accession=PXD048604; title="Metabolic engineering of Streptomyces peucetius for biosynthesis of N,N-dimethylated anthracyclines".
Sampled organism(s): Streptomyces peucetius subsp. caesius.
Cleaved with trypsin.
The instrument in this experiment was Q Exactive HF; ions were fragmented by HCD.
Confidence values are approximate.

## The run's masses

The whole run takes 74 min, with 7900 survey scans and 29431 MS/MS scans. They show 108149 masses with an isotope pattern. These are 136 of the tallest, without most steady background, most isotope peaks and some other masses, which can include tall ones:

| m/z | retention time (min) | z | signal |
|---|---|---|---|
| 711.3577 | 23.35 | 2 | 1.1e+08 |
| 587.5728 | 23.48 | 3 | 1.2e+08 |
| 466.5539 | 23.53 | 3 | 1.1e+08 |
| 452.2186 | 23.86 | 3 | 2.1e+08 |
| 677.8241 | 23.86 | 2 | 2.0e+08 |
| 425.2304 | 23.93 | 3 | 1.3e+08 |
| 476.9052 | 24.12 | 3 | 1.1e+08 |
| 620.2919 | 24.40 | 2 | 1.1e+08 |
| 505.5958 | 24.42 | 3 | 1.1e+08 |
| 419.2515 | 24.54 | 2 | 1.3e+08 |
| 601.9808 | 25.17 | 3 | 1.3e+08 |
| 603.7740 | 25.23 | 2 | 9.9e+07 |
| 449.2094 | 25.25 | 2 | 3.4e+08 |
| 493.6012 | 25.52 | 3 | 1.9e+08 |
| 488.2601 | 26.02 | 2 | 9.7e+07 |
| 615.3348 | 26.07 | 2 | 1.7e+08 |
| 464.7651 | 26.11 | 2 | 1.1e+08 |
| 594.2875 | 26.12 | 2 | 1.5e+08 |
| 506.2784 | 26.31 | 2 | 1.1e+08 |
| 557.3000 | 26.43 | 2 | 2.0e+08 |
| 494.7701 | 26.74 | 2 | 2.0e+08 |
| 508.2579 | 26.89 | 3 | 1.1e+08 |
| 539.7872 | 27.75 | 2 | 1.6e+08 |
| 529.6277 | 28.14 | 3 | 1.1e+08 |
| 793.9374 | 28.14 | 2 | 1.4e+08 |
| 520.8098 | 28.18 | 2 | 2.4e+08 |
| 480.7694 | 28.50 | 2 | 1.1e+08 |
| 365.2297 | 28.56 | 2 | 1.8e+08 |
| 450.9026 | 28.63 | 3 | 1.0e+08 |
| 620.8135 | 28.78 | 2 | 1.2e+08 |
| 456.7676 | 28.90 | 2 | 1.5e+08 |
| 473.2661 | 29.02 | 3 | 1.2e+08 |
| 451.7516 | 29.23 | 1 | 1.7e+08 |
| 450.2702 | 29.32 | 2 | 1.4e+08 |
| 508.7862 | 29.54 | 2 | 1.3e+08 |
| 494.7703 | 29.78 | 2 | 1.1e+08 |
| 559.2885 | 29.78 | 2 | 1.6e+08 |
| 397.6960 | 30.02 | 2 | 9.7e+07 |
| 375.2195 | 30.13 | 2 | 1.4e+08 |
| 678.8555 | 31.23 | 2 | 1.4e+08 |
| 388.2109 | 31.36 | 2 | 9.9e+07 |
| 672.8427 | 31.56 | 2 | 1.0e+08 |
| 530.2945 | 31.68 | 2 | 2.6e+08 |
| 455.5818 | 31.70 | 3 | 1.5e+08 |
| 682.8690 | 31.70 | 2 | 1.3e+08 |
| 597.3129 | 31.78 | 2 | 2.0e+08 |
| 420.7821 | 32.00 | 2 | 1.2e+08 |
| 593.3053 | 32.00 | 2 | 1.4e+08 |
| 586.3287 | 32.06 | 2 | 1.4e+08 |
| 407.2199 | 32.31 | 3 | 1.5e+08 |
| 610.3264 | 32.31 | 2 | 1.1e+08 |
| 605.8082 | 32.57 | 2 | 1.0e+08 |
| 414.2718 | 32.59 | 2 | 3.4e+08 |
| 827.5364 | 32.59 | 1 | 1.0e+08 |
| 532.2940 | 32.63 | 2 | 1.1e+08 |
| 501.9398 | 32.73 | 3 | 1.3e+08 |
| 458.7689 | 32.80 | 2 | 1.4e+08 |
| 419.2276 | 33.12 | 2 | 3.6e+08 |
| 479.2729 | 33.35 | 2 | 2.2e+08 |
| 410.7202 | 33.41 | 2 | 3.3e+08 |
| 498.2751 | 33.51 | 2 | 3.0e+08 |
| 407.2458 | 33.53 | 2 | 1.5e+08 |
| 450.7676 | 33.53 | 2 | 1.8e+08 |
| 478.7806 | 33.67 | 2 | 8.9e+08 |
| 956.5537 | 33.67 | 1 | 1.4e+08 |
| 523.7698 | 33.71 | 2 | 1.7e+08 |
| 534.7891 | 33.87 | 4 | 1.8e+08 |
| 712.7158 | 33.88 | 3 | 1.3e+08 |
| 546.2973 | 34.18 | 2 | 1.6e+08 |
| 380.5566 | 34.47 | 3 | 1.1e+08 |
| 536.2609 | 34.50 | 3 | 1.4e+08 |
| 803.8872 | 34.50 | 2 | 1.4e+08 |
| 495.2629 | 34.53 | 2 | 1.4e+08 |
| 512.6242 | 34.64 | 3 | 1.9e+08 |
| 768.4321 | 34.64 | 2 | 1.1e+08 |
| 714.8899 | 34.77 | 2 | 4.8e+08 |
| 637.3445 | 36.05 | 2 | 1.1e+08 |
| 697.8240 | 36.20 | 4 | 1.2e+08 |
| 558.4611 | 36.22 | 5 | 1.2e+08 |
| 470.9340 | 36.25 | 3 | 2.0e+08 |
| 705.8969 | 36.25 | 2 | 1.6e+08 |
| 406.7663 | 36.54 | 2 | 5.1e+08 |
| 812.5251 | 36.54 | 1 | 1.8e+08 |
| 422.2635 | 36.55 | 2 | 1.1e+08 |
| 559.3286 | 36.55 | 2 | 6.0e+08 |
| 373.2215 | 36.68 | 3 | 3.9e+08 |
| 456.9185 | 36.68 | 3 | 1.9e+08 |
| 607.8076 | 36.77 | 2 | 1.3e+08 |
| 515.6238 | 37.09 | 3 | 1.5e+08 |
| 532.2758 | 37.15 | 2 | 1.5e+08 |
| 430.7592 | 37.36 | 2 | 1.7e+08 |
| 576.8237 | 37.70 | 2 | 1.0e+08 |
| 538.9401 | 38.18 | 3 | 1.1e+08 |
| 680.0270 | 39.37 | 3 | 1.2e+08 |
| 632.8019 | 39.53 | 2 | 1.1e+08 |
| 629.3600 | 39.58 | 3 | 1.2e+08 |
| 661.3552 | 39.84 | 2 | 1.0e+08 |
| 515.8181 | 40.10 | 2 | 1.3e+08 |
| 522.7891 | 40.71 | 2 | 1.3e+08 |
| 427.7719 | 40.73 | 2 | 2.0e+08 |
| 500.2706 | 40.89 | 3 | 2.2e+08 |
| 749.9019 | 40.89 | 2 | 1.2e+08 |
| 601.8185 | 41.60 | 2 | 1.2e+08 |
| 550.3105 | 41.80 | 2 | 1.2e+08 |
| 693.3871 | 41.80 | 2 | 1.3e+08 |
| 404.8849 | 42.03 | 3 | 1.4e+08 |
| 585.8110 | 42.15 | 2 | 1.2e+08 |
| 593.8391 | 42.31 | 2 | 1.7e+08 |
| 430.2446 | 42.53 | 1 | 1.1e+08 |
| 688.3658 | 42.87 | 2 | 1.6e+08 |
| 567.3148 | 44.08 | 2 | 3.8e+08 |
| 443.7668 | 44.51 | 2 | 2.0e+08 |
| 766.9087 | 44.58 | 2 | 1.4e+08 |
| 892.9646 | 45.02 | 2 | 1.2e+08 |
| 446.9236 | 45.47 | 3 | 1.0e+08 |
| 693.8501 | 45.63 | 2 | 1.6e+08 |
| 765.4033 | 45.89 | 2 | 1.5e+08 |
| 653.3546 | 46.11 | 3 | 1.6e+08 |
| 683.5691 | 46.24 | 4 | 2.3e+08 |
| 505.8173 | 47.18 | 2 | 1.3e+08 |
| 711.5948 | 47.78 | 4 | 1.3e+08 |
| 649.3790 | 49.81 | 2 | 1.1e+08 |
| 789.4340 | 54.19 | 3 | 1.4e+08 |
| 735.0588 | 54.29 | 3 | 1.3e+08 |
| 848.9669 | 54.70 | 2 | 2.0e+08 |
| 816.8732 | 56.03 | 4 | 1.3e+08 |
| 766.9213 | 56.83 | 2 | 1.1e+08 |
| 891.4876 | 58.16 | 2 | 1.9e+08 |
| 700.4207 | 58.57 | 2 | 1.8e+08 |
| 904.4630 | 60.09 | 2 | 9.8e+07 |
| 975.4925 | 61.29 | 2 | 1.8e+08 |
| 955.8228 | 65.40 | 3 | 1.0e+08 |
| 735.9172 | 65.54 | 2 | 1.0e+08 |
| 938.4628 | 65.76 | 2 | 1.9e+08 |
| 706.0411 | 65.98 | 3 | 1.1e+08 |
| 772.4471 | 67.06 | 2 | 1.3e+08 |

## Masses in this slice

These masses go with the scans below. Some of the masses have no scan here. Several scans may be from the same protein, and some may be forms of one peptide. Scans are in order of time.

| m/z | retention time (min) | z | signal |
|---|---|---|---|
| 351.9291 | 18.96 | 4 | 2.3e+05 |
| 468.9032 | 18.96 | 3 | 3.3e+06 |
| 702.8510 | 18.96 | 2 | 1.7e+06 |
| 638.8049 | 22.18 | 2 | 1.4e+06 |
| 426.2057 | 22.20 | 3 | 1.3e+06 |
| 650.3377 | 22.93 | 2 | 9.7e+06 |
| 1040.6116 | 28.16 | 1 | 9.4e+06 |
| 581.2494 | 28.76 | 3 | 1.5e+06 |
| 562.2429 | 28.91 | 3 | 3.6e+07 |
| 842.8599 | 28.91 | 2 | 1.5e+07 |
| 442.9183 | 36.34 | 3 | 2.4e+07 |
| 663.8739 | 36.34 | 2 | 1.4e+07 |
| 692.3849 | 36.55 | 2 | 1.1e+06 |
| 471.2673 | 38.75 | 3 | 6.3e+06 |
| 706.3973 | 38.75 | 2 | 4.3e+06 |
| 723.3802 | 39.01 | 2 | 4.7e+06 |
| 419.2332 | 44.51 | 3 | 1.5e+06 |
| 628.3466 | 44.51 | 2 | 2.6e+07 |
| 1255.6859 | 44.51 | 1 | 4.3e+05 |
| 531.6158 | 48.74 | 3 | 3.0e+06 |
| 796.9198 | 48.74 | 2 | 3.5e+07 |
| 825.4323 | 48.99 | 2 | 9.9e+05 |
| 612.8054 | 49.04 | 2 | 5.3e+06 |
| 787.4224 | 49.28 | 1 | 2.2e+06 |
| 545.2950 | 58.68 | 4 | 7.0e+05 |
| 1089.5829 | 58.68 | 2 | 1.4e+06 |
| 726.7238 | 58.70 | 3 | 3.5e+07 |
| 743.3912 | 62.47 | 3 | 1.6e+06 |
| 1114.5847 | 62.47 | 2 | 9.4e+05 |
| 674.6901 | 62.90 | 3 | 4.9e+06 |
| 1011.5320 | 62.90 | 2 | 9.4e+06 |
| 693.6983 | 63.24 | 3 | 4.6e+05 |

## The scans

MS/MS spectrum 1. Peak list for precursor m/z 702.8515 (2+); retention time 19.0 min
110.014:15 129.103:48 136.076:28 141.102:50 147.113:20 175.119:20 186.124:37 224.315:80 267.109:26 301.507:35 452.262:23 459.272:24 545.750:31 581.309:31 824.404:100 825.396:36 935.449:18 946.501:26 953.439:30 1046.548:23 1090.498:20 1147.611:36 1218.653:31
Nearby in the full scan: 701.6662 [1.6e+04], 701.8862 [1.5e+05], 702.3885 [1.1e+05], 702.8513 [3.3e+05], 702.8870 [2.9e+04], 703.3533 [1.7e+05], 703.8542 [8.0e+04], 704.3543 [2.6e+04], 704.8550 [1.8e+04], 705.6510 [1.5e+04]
Hits:
  KSVHEPMQTGYK (0.90)
Annotated peaks: 129.10 is y1-H2O, 136.08 is immonium Y, 147.11 is y1, 452.26 is b4, 545.75 is y9²⁺, 581.31 is b5, 824.40 is y7, 953.44 is y8, 1090.50 is y9

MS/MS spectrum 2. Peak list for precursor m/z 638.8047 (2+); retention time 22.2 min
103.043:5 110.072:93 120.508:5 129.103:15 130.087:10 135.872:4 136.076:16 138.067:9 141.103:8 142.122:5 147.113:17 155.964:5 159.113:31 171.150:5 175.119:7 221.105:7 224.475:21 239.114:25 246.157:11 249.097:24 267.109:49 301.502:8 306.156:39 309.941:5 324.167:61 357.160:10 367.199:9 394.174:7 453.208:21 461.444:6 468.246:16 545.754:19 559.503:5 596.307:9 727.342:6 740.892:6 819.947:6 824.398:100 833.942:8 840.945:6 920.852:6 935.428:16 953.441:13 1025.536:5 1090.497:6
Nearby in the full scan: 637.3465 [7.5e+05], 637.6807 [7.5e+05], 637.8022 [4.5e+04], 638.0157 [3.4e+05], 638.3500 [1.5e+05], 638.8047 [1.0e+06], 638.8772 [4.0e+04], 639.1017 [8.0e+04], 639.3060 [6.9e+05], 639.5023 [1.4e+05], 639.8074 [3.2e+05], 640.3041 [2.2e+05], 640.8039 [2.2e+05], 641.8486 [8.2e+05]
Relative to scan 1, this peptide measures about 128.09 Da lighter. Recurring here: that scan's y1, y7, y8, y9 and y9²⁺. Shifted by that mass: that scan's b4 to 324.17 (b3 here), b5 to 453.21 (b4 here).
Hits:
  SVHEPMQTGYK (0.99)
Annotated peaks: 110.07 is immonium H, 129.10 is y1-H2O, 130.09 is y1-NH3, 136.08 is immonium Y, 147.11 is y1, 159.11 is a2, 239.11 is int. HE-CO, 249.10 is int. HE-H2O, 267.11 is int. HE, 306.16 is b3-H2O, 324.17 is b3, 357.16 is int. PMQ, 367.20 is y3, 453.21 is b4, 468.25 is y4, 545.75 is y9²⁺, 596.31 is y5, 727.34 is y6, 824.40 is y7, 935.43 is y8-H2O, 953.44 is y8, 1090.50 is y9

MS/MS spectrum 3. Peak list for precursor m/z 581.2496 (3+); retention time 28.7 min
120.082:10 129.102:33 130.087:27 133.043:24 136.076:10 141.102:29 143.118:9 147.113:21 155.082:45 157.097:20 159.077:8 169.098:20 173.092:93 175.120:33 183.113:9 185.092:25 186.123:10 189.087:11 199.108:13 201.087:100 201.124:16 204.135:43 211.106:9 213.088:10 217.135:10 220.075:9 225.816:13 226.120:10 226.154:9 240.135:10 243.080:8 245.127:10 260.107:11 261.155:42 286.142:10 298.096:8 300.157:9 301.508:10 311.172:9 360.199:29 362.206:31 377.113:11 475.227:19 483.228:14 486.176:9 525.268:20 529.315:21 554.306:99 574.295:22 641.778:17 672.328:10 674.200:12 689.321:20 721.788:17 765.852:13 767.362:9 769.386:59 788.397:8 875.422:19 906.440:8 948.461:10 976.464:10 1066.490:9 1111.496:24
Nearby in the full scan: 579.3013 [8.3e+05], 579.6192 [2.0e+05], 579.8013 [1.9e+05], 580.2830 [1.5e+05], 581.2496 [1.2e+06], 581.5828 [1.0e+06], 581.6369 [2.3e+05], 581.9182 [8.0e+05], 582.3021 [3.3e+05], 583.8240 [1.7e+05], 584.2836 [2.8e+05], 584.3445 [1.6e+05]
Hits: no reliable match

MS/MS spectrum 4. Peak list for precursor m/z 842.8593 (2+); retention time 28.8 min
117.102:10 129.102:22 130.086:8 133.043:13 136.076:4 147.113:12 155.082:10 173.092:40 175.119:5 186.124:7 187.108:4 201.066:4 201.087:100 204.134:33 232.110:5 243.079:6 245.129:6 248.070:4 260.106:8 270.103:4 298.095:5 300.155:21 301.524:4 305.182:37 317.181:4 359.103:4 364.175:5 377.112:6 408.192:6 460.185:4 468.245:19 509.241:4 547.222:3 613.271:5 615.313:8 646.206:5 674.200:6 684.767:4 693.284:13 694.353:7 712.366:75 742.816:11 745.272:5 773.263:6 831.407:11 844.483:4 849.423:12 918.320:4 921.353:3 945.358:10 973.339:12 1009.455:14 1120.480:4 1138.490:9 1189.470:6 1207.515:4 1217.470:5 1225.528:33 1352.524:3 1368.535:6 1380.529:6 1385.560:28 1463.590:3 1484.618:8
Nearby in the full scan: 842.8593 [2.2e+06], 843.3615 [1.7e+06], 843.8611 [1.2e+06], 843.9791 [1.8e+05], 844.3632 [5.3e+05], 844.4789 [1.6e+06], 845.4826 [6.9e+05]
Hits:
  AEVC(+57.02)SEC(+57.02)HPFYTGK (0.99)
Annotated peaks: 129.10 is y1-H2O, 130.09 is y1-NH3, 133.04 is immonium C(cam), 136.08 is immonium Y, 147.11 is y1, 173.09 is a2, 186.12 is y2-H2O, 187.11 is y2-NH3, 201.09 is b2, 204.13 is y2, 232.11 is int. VC(+57.02)-CO, 245.13 is int. PF, 248.07 is int. C(+57.02)S, 260.11 is int. VC(+57.02), 270.10 is int. C(+57.02)H-CO, 298.10 is int. C(+57.02)H, 300.16 is b3, 305.18 is y3, 359.10 is int. C(+57.02)SE-H2O, 377.11 is int. C(+57.02)SE, 408.19 is int. PFY, 460.19 is b4, 468.25 is y4, 509.24 is int. PFYT, 547.22 is b5, 613.27 is y10²⁺, 615.31 is y5, 684.77 is y11-NH3²⁺, 693.28 is y11²⁺, 694.35 is y6-H2O, 712.37 is y6, 742.82 is y12²⁺, 831.41 is y7-H2O, 849.42 is y7, 1009.46 is y8, 1120.48 is y9-H2O, 1138.49 is y9, 1189.47 is a10, 1207.52 is y10-H2O, 1217.47 is b10, 1225.53 is y10, 1368.54 is y11-NH3, 1380.53 is b11, 1385.56 is y11, 1484.62 is y12

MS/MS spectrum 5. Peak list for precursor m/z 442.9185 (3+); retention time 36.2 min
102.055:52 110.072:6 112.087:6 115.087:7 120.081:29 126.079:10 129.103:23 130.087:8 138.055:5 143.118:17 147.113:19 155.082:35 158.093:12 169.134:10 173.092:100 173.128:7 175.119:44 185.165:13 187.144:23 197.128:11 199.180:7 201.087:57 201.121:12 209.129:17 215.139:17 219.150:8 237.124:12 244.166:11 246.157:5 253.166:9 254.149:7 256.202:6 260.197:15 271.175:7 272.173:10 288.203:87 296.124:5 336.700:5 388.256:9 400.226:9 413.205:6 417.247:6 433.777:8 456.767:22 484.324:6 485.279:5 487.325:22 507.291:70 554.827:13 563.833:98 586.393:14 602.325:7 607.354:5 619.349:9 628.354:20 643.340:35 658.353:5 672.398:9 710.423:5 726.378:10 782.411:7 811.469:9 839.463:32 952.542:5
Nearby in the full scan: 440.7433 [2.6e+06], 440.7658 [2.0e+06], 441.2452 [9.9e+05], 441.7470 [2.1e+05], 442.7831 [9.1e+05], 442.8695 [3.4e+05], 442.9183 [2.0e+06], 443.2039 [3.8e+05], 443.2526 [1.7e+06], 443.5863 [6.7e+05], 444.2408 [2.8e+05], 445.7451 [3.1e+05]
Hits:
  AELTIRPEEIR (0.99)
Annotated peaks: 102.06 is immonium E, 112.09 is immonium R-NH3, 158.09 is y1-NH3, 173.09 is a2, 175.12 is y1, 187.14 is int. LT-CO, 197.13 is int. LT-H2O, 201.09 is b2, 209.13 is y3²⁺, 215.14 is int. LT, 271.18 is y2-NH3, 288.20 is y2, 400.23 is y6²⁺, 417.25 is y3, 456.77 is y7²⁺, 484.32 is int. LTIR, 507.29 is y8²⁺, 554.83 is y9-H2O²⁺, 563.83 is y9²⁺, 619.35 is y10-H2O²⁺, 628.35 is y10²⁺, 643.34 is y5, 782.41 is y6-NH3

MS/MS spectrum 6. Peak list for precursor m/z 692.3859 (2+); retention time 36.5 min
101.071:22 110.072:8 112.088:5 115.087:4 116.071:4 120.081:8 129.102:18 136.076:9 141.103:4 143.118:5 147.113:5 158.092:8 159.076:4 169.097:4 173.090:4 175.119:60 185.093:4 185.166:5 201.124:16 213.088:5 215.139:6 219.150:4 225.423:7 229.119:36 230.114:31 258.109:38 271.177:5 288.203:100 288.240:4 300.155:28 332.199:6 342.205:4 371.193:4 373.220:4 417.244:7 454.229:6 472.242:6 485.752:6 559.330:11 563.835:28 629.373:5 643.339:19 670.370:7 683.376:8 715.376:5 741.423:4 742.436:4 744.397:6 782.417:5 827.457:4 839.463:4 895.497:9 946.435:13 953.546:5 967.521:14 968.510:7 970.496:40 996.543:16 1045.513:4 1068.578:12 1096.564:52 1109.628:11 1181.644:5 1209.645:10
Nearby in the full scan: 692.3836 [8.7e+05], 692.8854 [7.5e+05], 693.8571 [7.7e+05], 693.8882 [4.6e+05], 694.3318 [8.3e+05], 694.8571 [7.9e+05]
Against scan 5, the neutral mass is about 57.02 Da heavier. The peaks in common include that scan's y1, y2, y3, y5 and y9²⁺. Shifted by that mass: scan 5's b2 to 258.11.
Hits:
  (+57.02)-AELTIRPEEIR (0.60)
  AE(+57.02)LTIRPEEIR (0.10)
Same sequence; the site is what is uncertain.
Annotated peaks for the leading candidate: 101.07 is a1, 112.09 is immonium R-NH3, 158.09 is y1-NH3, 175.12 is y1, 215.14 is int. LT, 230.11 is a2, 258.11 is b2, 271.18 is y2-NH3, 288.20 is y2, 371.19 is b3, 417.24 is y3, 454.23 is b4-H2O, 472.24 is b4, 563.84 is y9²⁺, 643.34 is y5, 683.38 is precursor-H2O²⁺, 741.42 is b6, 782.42 is y6-NH3, 895.50 is y7-NH3, 967.52 is b8, 996.54 is y8-NH3, 1096.56 is b9, 1109.63 is y9-NH3, 1209.65 is b10

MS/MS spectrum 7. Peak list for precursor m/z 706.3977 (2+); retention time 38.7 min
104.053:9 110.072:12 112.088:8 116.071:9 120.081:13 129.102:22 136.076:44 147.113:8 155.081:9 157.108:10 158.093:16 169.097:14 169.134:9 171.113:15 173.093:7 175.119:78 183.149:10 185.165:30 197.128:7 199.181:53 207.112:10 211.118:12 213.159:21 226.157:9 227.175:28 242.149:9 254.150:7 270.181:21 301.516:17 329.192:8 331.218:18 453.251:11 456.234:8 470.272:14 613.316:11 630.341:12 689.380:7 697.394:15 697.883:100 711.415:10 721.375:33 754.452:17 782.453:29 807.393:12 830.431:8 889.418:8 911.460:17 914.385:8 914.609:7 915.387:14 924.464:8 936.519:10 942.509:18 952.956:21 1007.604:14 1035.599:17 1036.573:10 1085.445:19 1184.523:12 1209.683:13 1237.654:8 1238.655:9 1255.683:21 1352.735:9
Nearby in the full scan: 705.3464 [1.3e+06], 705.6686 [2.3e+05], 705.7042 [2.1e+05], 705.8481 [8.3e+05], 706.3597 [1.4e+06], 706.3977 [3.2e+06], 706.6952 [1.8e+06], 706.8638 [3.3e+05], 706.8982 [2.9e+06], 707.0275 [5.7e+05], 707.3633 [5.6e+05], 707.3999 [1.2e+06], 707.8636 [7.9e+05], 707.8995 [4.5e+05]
Hits:
  RALELQAPGVMAR (0.99)
Annotated peaks: 104.05 is immonium M, 112.09 is immonium R-NH3, 157.11 is y1-H2O, 158.09 is y1-NH3, 175.12 is y1, 211.12 is b2-NH3, 254.15 is int. PGV, 453.25 is b4-NH3, 470.27 is b4, 613.32 is y6-NH3, 630.34 is y6, 697.39 is precursor-H2O²⁺, 697.88 is precursor-NH3²⁺, 711.42 is b6, 754.45 is a7, 782.45 is b7, 936.52 is b9, 942.51 is y9, 1007.60 is a10, 1035.60 is b10, 1238.66 is y12-NH3, 1255.68 is y12

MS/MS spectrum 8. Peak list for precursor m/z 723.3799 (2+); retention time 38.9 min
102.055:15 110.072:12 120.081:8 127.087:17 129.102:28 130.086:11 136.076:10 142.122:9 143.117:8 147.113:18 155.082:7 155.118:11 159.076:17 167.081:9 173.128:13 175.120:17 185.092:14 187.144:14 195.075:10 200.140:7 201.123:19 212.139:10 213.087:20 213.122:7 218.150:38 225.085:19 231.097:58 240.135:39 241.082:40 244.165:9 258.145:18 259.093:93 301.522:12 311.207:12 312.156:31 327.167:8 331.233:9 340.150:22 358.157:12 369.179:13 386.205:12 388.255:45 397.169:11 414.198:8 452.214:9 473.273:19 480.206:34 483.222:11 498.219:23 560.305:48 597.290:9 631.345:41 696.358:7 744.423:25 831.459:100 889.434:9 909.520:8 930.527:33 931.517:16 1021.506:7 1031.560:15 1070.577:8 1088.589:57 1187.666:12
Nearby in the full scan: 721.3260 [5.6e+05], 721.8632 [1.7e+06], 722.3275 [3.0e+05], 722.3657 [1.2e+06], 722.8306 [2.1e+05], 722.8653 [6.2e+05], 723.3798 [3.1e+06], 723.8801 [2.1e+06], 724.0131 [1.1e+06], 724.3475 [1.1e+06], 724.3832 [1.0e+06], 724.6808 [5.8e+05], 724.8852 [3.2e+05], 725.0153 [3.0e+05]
Hits:
  EEVGTVSLAGDGIAK (0.98)
Annotated peaks: 102.06 is a1, 129.10 is y1-H2O, 130.09 is y1-NH3, 147.11 is y1, 159.08 is int. GT, 200.14 is y2-H2O, 201.12 is y2-NH3, 218.15 is y2, 231.10 is a2, 240.14 is int. VGT-H2O, 241.08 is b2-H2O, 258.15 is int. VGT, 259.09 is b2, 331.23 is y3, 340.15 is b3-H2O, 358.16 is b3, 388.26 is y4, 397.17 is b4-H2O, 498.22 is b5-H2O, 560.31 is y6, 597.29 is b6-H2O, 631.35 is y7, 744.42 is y8, 831.46 is y9, 930.53 is y10, 1031.56 is y11, 1070.58 is y12-H2O, 1088.59 is y12, 1187.67 is y13

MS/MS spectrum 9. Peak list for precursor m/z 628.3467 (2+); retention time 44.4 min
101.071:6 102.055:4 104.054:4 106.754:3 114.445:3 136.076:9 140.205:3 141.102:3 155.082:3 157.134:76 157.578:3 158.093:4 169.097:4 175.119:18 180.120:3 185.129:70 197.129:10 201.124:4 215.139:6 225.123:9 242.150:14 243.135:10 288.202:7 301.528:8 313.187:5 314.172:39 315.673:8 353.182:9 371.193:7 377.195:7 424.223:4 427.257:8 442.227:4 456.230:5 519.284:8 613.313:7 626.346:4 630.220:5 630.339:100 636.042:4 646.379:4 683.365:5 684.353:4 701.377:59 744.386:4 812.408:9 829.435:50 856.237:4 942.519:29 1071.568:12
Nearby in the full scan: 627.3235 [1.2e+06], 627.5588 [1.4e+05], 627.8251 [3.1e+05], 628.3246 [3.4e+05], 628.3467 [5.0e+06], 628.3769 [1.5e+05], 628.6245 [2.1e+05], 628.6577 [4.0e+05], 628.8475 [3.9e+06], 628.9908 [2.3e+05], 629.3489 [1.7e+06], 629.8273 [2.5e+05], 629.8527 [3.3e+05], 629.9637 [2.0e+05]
Relative to scan 7, the neutral mass is about 156.10 Da lighter. The peaks in common include scan 7's y1, y6 and y9. Shifted by that mass: that scan's b4 to 314.17 (b3 here), b7 to 626.35 (b6 here).
Hits:
  ALELQAPGVMAR (0.99)
Annotated peaks: 101.07 is immonium Q, 102.06 is immonium E, 104.05 is immonium M, 141.10 is int. AP-CO, 155.08 is int. PG, 157.13 is a2, 158.09 is y1-NH3, 169.10 is int. AP, 175.12 is y1, 185.13 is b2, 215.14 is int. LE-CO, 225.12 is int. LE-H2O, 242.15 is int. LQ, 243.14 is int. LE, 313.19 is int. LQA, 314.17 is b3, 315.67 is y6²⁺, 353.18 is int. ELQ-H2O, 371.19 is int. ELQ, 377.20 is y3, 427.26 is b4, 442.23 is int. ELQA, 456.23 is int. PGVMA, 613.31 is y6-NH3, 626.35 is b6, 630.34 is y6, 684.35 is y7-NH3, 701.38 is y7, 812.41 is y8-NH3, 829.44 is y8, 942.52 is y9, 1071.57 is y10

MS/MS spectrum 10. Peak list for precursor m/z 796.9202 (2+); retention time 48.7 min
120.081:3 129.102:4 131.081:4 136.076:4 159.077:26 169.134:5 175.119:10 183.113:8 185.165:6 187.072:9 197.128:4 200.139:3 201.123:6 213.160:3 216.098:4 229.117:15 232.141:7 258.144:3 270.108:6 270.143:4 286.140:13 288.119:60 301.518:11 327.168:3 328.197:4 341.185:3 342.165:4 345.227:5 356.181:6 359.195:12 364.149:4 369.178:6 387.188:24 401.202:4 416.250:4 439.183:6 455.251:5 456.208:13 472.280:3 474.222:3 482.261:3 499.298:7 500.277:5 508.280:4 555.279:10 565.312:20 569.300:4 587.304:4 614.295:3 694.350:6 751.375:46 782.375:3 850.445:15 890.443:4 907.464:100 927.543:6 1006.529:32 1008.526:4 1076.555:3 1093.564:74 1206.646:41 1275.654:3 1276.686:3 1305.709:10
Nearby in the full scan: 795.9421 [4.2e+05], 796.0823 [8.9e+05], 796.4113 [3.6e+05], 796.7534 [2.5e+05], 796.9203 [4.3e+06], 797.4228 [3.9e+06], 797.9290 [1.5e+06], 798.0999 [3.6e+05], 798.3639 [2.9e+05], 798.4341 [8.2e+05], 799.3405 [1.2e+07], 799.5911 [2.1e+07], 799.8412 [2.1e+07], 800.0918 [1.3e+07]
Hits:
  TGEVLSVGVGEGYLGR (0.99)
Annotated peaks: 131.08 is a2, 136.08 is immonium Y, 159.08 is b2, 175.12 is y1, 183.11 is int. LS-H2O, 185.17 is int. VL-CO, 187.07 is int. GE, 201.12 is int. LS, 213.16 is int. VL, 229.12 is int. EV, 232.14 is y2, 270.11 is b3-H2O, 286.14 is int. GEV, 288.12 is b3, 328.20 is y3-NH3, 345.23 is y3, 359.20 is a4, 369.18 is b4-H2O, 387.19 is b4, 472.28 is a5, 482.26 is b5-H2O, 500.28 is b5, 508.28 is y4, 565.31 is y5, 569.30 is b6-H2O, 587.30 is b6, 694.35 is y6, 751.38 is y7, 850.45 is y8, 890.44 is y9-NH3, 907.46 is y9, 1006.53 is y10, 1093.56 is y11, 1206.65 is y12, 1305.71 is y13

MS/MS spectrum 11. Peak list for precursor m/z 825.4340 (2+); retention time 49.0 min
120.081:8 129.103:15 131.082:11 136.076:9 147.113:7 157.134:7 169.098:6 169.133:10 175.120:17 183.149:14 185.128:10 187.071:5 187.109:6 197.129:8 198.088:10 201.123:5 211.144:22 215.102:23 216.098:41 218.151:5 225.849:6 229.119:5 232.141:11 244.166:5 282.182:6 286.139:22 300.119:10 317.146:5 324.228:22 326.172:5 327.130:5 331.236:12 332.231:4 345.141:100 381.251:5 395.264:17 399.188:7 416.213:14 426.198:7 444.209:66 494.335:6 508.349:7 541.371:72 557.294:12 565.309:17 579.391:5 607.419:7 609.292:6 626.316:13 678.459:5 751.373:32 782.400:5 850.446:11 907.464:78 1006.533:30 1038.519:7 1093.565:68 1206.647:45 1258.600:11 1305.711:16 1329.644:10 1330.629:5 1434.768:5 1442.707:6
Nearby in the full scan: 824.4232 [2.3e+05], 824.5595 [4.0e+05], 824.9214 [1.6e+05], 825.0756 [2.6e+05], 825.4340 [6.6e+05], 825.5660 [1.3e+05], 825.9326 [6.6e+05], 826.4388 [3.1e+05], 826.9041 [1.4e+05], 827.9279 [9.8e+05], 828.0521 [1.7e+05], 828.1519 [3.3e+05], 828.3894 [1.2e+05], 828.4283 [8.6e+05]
Against scan 10, this peptide measures about 57.03 Da heavier. The peaks in common include scan 10's y5, y7, y8, y9, y10, y11, y12 and y13. Moved by the same mass: that scan's b2 to 216.10, b3 to 345.14, b4 to 444.21, b5 to 557.29.
Hits:
  (+57.02)-TGEVLSVGVGEGYLGR (0.70)
Annotated peaks: 131.08 is a1, 136.08 is immonium Y, 169.10 is int. SV-H2O, 175.12 is y1, 187.07 is int. GE, 187.11 is int. SV, 198.09 is b2-H2O, 201.12 is int. LS, 216.10 is b2, 229.12 is int. EV, 232.14 is y2, 286.14 is int. GEV, 317.15 is a3, 327.13 is b3-H2O, 345.14 is b3, 416.21 is a4, 426.20 is b4-H2O, 444.21 is b4, 557.29 is b5, 565.31 is y5, 626.32 is b6-H2O, 751.37 is y7, 782.40 is b8-H2O, 850.45 is y8, 907.46 is y9, 1006.53 is y10, 1093.57 is y11, 1206.65 is y12, 1305.71 is y13, 1434.77 is y14

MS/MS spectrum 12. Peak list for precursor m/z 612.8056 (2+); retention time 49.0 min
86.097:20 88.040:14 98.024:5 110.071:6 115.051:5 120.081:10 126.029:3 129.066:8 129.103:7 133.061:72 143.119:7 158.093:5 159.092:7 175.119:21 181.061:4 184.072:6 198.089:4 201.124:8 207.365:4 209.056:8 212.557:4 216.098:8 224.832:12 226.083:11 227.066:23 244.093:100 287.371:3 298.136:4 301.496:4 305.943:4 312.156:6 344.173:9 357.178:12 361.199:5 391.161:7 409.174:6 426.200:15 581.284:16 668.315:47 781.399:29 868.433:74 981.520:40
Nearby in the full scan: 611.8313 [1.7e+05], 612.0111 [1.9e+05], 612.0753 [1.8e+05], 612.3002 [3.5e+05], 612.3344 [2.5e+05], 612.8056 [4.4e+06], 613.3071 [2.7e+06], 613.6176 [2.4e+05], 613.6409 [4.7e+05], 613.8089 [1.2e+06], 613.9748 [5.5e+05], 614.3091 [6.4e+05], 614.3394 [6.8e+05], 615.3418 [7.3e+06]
Hits:
  DQLSISGYWR (0.99)
Annotated peaks: 86.10 is immonium L/I, 88.04 is a1, 158.09 is y1-NH3, 159.09 is immonium W, 175.12 is y1, 201.12 is int. LS, 216.10 is a2, 226.08 is b2-H2O, 227.07 is b2-NH3, 244.09 is b2, 344.17 is y2-NH3, 357.18 is b3, 361.20 is y2, 426.20 is b4-H2O, 581.28 is y4, 668.32 is y5, 781.40 is y6, 868.43 is y7, 981.52 is y8

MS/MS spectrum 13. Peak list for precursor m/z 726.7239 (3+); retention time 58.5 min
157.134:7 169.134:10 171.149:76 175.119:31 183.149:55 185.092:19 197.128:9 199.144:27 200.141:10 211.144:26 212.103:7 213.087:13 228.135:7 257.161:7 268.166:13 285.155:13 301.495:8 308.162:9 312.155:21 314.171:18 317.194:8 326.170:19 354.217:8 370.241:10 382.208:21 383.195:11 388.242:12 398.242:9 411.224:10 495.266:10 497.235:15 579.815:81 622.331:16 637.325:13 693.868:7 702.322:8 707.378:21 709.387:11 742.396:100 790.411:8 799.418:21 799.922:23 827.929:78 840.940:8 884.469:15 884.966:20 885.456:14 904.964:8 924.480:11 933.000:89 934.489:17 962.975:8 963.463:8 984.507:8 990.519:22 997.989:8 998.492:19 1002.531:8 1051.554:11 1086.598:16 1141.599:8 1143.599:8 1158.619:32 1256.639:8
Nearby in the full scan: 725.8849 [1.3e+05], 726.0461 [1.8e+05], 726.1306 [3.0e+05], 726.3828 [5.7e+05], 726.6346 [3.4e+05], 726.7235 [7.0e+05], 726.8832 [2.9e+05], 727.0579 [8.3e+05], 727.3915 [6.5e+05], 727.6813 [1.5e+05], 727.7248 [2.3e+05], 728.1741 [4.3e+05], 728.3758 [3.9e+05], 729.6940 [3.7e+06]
Hits:
  VVDPLGNPIDGLGEIATEGRR (0.99)
Annotated peaks: 171.15 is a2, 175.12 is y1, 183.15 is int. PL-CO, 185.09 is int. DP-CO, 199.14 is b2, 211.14 is int. PL, 212.10 is int. NP, 213.09 is int. DP, 228.14 is int. GLG, 268.17 is int. PLG, 285.16 is int. LGN, 312.16 is int. VDP, 314.17 is b3, 326.17 is int. DPL, 382.21 is int. PLGN, 383.20 is int. DPLG, 388.24 is y3, 411.22 is b4, 579.82 is y11²⁺, 622.33 is y18³⁺, 637.33 is y12²⁺, 693.87 is y13²⁺, 742.40 is y14²⁺, 790.41 is y15-H2O²⁺, 799.42 is y15²⁺, 799.92 is y15²⁺+i, 827.93 is y16²⁺, 884.47 is y17²⁺, 884.97 is y17²⁺+i, 924.48 is y18-NH3²⁺, 933.00 is y18²⁺, 990.52 is y19²⁺, 1002.53 is b20²⁺, 1141.60 is y11-NH3, 1158.62 is y11

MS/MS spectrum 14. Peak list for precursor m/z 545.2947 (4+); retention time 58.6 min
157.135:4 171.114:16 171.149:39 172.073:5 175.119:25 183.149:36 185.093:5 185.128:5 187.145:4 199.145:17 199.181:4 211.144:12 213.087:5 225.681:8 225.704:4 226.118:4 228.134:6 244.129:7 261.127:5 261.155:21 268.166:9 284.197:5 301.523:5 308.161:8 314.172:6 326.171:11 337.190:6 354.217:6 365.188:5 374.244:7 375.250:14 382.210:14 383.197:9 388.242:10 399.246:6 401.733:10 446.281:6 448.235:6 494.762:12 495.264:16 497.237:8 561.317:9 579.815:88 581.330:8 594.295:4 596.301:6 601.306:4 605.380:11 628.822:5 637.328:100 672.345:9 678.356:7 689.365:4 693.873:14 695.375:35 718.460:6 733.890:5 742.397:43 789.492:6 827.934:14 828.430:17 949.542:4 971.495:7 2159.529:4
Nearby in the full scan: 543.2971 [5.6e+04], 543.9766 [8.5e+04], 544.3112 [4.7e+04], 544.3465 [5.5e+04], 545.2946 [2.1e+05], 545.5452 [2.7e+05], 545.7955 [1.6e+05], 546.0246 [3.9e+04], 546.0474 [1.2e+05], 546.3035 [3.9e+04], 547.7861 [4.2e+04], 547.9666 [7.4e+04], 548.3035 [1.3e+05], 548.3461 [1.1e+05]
The same neutral mass as scan 13, at another charge and at about the same time. The peaks in common include scan 13's b3, y1, y3, y11²⁺, y12²⁺, y13²⁺, y14²⁺ and y16²⁺.
Hits:
  VVDPLGNPIDGLGEIATEGRR (0.99)
Annotated peaks: 157.14 is int. IA-CO, 171.11 is int. LG, 171.15 is a2, 172.07 is int. GN, 175.12 is y1, 183.15 is int. PL-CO, 185.09 is int. DP-CO, 185.13 is int. IA, 199.15 is b2, 211.14 is int. PL, 213.09 is int. DP, 228.13 is int. GLG, 268.17 is int. PLG, 314.17 is b3, 326.17 is int. DPL, 382.21 is int. PLGN, 388.24 is y3, 401.73 is y7²⁺, 494.76 is y9²⁺, 495.26 is y14³⁺, 579.82 is y11²⁺, 581.33 is b6, 601.31 is y5-NH3, 628.82 is y12-NH3²⁺, 637.33 is y12²⁺, 672.35 is y6-NH3, 678.36 is b7-NH3, 689.37 is y6, 693.87 is y13²⁺, 695.38 is b7, 733.89 is y14-NH3²⁺, 742.40 is y14²⁺, 827.93 is y16²⁺, 828.43 is y16²⁺+i, 971.50 is y9-NH3

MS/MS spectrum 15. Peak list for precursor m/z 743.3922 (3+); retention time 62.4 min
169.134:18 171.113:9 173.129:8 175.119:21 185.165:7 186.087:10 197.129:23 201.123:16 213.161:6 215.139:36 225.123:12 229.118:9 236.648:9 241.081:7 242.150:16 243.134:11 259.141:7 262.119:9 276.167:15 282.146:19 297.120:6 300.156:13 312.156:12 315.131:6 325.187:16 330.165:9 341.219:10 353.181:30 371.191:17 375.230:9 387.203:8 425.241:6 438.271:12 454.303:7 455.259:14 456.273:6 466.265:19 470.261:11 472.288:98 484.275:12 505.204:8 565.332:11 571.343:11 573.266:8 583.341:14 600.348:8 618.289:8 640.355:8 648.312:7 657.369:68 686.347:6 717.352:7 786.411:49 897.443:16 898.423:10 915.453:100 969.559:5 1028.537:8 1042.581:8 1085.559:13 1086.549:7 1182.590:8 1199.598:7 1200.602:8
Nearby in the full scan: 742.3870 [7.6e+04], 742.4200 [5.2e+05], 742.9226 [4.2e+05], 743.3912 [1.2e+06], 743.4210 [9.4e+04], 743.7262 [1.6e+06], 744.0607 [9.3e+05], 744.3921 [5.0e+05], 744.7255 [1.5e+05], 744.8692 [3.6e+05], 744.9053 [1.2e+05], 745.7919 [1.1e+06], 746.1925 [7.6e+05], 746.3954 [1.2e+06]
Hits:
  EIGAIVLGEFNGIEEGQPVTR (0.99)
Annotated peaks: 169.13 is int. PV-CO, 171.11 is int. IG, 173.13 is int. VT-CO, 175.12 is y1, 185.17 is int. IV-CO, 186.09 is int. GQ, 197.13 is int. PV, 201.12 is int. VT, 213.16 is int. IV, 215.14 is a2, 225.12 is b2-H2O, 236.65 is y4²⁺, 242.15 is int. IGA, 243.13 is b2, 259.14 is y2-NH3, 262.12 is int. FN, 276.17 is y2, 282.15 is b3-H2O, 297.12 is int. EGQ-H2O, 300.16 is b3, 315.13 is int. EGQ, 325.19 is int. QPV, 341.22 is int. GAIV, 353.18 is b4-H2O, 371.19 is b4, 455.26 is y4-NH3, 466.27 is b5-H2O, 472.29 is y4, 484.28 is b5, 565.33 is b6-H2O, 583.34 is b6, 600.35 is y5, 657.37 is y6, 786.41 is y7, 897.44 is y8-H2O, 898.42 is y8-NH3, 915.45 is y8, 1028.54 is y9, 1085.56 is y10, 1199.60 is y11, 1200.60 is y11+i

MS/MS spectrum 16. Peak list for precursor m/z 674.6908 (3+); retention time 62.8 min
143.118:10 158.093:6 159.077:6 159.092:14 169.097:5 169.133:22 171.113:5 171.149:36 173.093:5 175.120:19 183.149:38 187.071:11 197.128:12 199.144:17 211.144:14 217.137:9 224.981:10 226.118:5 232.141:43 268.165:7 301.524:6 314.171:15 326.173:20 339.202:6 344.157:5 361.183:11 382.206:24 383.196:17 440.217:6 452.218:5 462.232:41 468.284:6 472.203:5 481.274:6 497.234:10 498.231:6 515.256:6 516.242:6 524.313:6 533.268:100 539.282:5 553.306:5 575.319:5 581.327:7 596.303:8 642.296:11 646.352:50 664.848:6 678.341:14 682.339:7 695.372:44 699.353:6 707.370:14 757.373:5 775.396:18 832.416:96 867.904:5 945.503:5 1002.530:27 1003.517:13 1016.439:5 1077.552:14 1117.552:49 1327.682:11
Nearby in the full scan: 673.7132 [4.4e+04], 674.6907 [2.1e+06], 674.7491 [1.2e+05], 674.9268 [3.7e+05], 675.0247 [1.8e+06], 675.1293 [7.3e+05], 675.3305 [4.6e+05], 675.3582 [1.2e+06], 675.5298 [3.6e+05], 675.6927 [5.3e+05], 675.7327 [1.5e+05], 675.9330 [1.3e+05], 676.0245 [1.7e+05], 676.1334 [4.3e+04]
Against scan 14, this peptide measures about 156.10 Da lighter. The peaks in common include scan 14's b2, b3, b6, b7 and y1. Shifted by that mass: that scan's y3 to 232.14 (y2 here), y6 to 533.27 (y5 here).
Hits:
  VVDPLGNPIDGLGEIATEGR (0.99)
Annotated peaks: 143.12 is int. LG-CO, 158.09 is y1-NH3, 159.08 is int. GE-CO, 171.11 is int. LG, 171.15 is a2, 173.09 is int. AT, 175.12 is y1, 183.15 is int. PL-CO, 187.07 is int. GE, 199.14 is b2, 211.14 is int. PL, 232.14 is y2, 268.17 is int. PLG, 314.17 is b3, 326.17 is int. DPL, 344.16 is y3-NH3, 361.18 is y3, 382.21 is int. PLGN, 383.20 is int. DPLG, 440.22 is int. NPID, 462.23 is y4, 515.26 is y5-H2O, 516.24 is y5-NH3, 524.31 is b5, 533.27 is y5, 581.33 is b6, 646.35 is y6, 678.34 is b7-NH3, 695.37 is b7, 775.40 is y7, 832.42 is y8, 945.50 is y9, 1002.53 is y10, 1003.52 is b10-NH3, 1077.55 is b11, 1117.55 is y11, 1327.68 is y13

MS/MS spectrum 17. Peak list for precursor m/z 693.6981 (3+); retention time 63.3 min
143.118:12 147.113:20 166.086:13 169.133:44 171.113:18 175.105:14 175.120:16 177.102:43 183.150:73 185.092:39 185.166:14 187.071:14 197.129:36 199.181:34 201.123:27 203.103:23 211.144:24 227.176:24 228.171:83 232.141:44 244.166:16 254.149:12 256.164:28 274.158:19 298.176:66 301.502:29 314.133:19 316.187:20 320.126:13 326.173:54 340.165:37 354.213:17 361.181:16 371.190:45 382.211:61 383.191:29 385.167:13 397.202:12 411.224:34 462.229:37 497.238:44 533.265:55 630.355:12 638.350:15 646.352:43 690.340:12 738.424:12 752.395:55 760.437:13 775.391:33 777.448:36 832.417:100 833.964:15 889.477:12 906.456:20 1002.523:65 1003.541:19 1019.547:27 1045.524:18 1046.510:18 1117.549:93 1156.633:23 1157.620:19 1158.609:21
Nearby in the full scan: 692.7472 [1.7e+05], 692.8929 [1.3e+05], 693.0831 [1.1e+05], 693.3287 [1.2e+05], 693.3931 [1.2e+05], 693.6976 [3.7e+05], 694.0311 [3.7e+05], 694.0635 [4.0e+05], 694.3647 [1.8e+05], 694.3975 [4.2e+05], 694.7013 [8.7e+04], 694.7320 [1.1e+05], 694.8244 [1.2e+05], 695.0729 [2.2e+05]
Against scan 16, the neutral mass is about 57.02 Da heavier. Recurring here: that scan's y3, y4, y5, y6, y7, y8, y10 and y11. Moved by the same mass: that scan's b2 to 256.16, b3 to 371.19, b6 to 638.35, b7 to 752.40.
Hits:
  (+57.02)-VVDPLGNPIDGLGEIATEGR (0.70)
Annotated peaks: 175.12 is y1, 228.17 is a2, 232.14 is y2, 256.16 is b2, 326.17 is int. DPL, 361.18 is y3, 371.19 is b3, 382.21 is int. PLGN, 383.19 is int. DPLG, 462.23 is y4, 533.27 is y5, 638.35 is b6, 646.35 is y6, 752.40 is b7, 775.39 is y7, 832.42 is y8, 1002.52 is y10, 1117.55 is y11

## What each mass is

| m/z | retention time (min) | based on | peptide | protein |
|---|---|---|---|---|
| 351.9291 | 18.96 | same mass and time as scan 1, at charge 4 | KSVHEPMQTGYK | atpA |
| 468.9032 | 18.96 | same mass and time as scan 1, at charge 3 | KSVHEPMQTGYK | atpA |
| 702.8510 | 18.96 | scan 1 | KSVHEPMQTGYK | atpA |
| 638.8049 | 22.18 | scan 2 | SVHEPMQTGYK | atpA |
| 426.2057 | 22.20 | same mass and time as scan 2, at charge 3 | SVHEPMQTGYK | atpA |
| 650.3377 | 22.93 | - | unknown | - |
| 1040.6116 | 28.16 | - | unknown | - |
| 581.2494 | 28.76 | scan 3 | unknown | - |
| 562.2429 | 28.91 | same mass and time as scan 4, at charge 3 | AEVC(+57.02)SEC(+57.02)HPFYTGK | rpmE |
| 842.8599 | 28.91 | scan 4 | AEVC(+57.02)SEC(+57.02)HPFYTGK | rpmE |
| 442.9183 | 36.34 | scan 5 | AELTIRPEEIR | atpA |
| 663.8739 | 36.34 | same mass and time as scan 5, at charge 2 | AELTIRPEEIR | atpA |
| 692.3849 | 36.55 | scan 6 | (+57.02)-AELTIRPEEIR (uncertain) | atpA, if the peptide is right |
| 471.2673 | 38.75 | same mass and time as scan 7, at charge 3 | RALELQAPGVMAR | atpA |
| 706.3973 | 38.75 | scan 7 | RALELQAPGVMAR | atpA |
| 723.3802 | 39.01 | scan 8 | EEVGTVSLAGDGIAK | atpA |
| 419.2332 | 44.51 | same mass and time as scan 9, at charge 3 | ALELQAPGVMAR | atpA |
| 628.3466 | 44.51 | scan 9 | ALELQAPGVMAR | atpA |
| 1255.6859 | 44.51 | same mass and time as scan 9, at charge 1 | ALELQAPGVMAR | atpA |
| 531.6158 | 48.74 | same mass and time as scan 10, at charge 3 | TGEVLSVGVGEGYLGR | atpA |
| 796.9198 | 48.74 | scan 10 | TGEVLSVGVGEGYLGR | atpA |
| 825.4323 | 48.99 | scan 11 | (+57.02)-TGEVLSVGVGEGYLGR (uncertain) | atpA, if the peptide is right |
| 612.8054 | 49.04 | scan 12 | DQLSISGYWR | - |
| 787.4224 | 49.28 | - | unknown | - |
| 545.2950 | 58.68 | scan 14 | VVDPLGNPIDGLGEIATEGRR | atpA |
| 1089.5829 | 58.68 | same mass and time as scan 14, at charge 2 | VVDPLGNPIDGLGEIATEGRR | atpA |
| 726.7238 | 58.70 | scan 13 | VVDPLGNPIDGLGEIATEGRR | atpA |
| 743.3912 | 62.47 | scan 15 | EIGAIVLGEFNGIEEGQPVTR | atpA |
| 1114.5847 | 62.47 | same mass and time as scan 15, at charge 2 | EIGAIVLGEFNGIEEGQPVTR | atpA |
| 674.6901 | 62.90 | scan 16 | VVDPLGNPIDGLGEIATEGR | atpA |
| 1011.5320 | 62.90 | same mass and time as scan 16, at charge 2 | VVDPLGNPIDGLGEIATEGR | atpA |
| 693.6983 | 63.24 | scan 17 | (+57.02)-VVDPLGNPIDGLGEIATEGR (uncertain) | atpA, if the peptide is right |

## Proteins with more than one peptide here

- Scans 1, 2, 5, 7, 8, 9, 10, 13, 14, 15 and 16: 10 peptides of ATP synthase subunit alpha (atpA, A0ABY6IC07). These scans cover residues 2-12, 30-44 and 74-155 of its 530 residues. Scans 6, 11 and 17 may belong here too.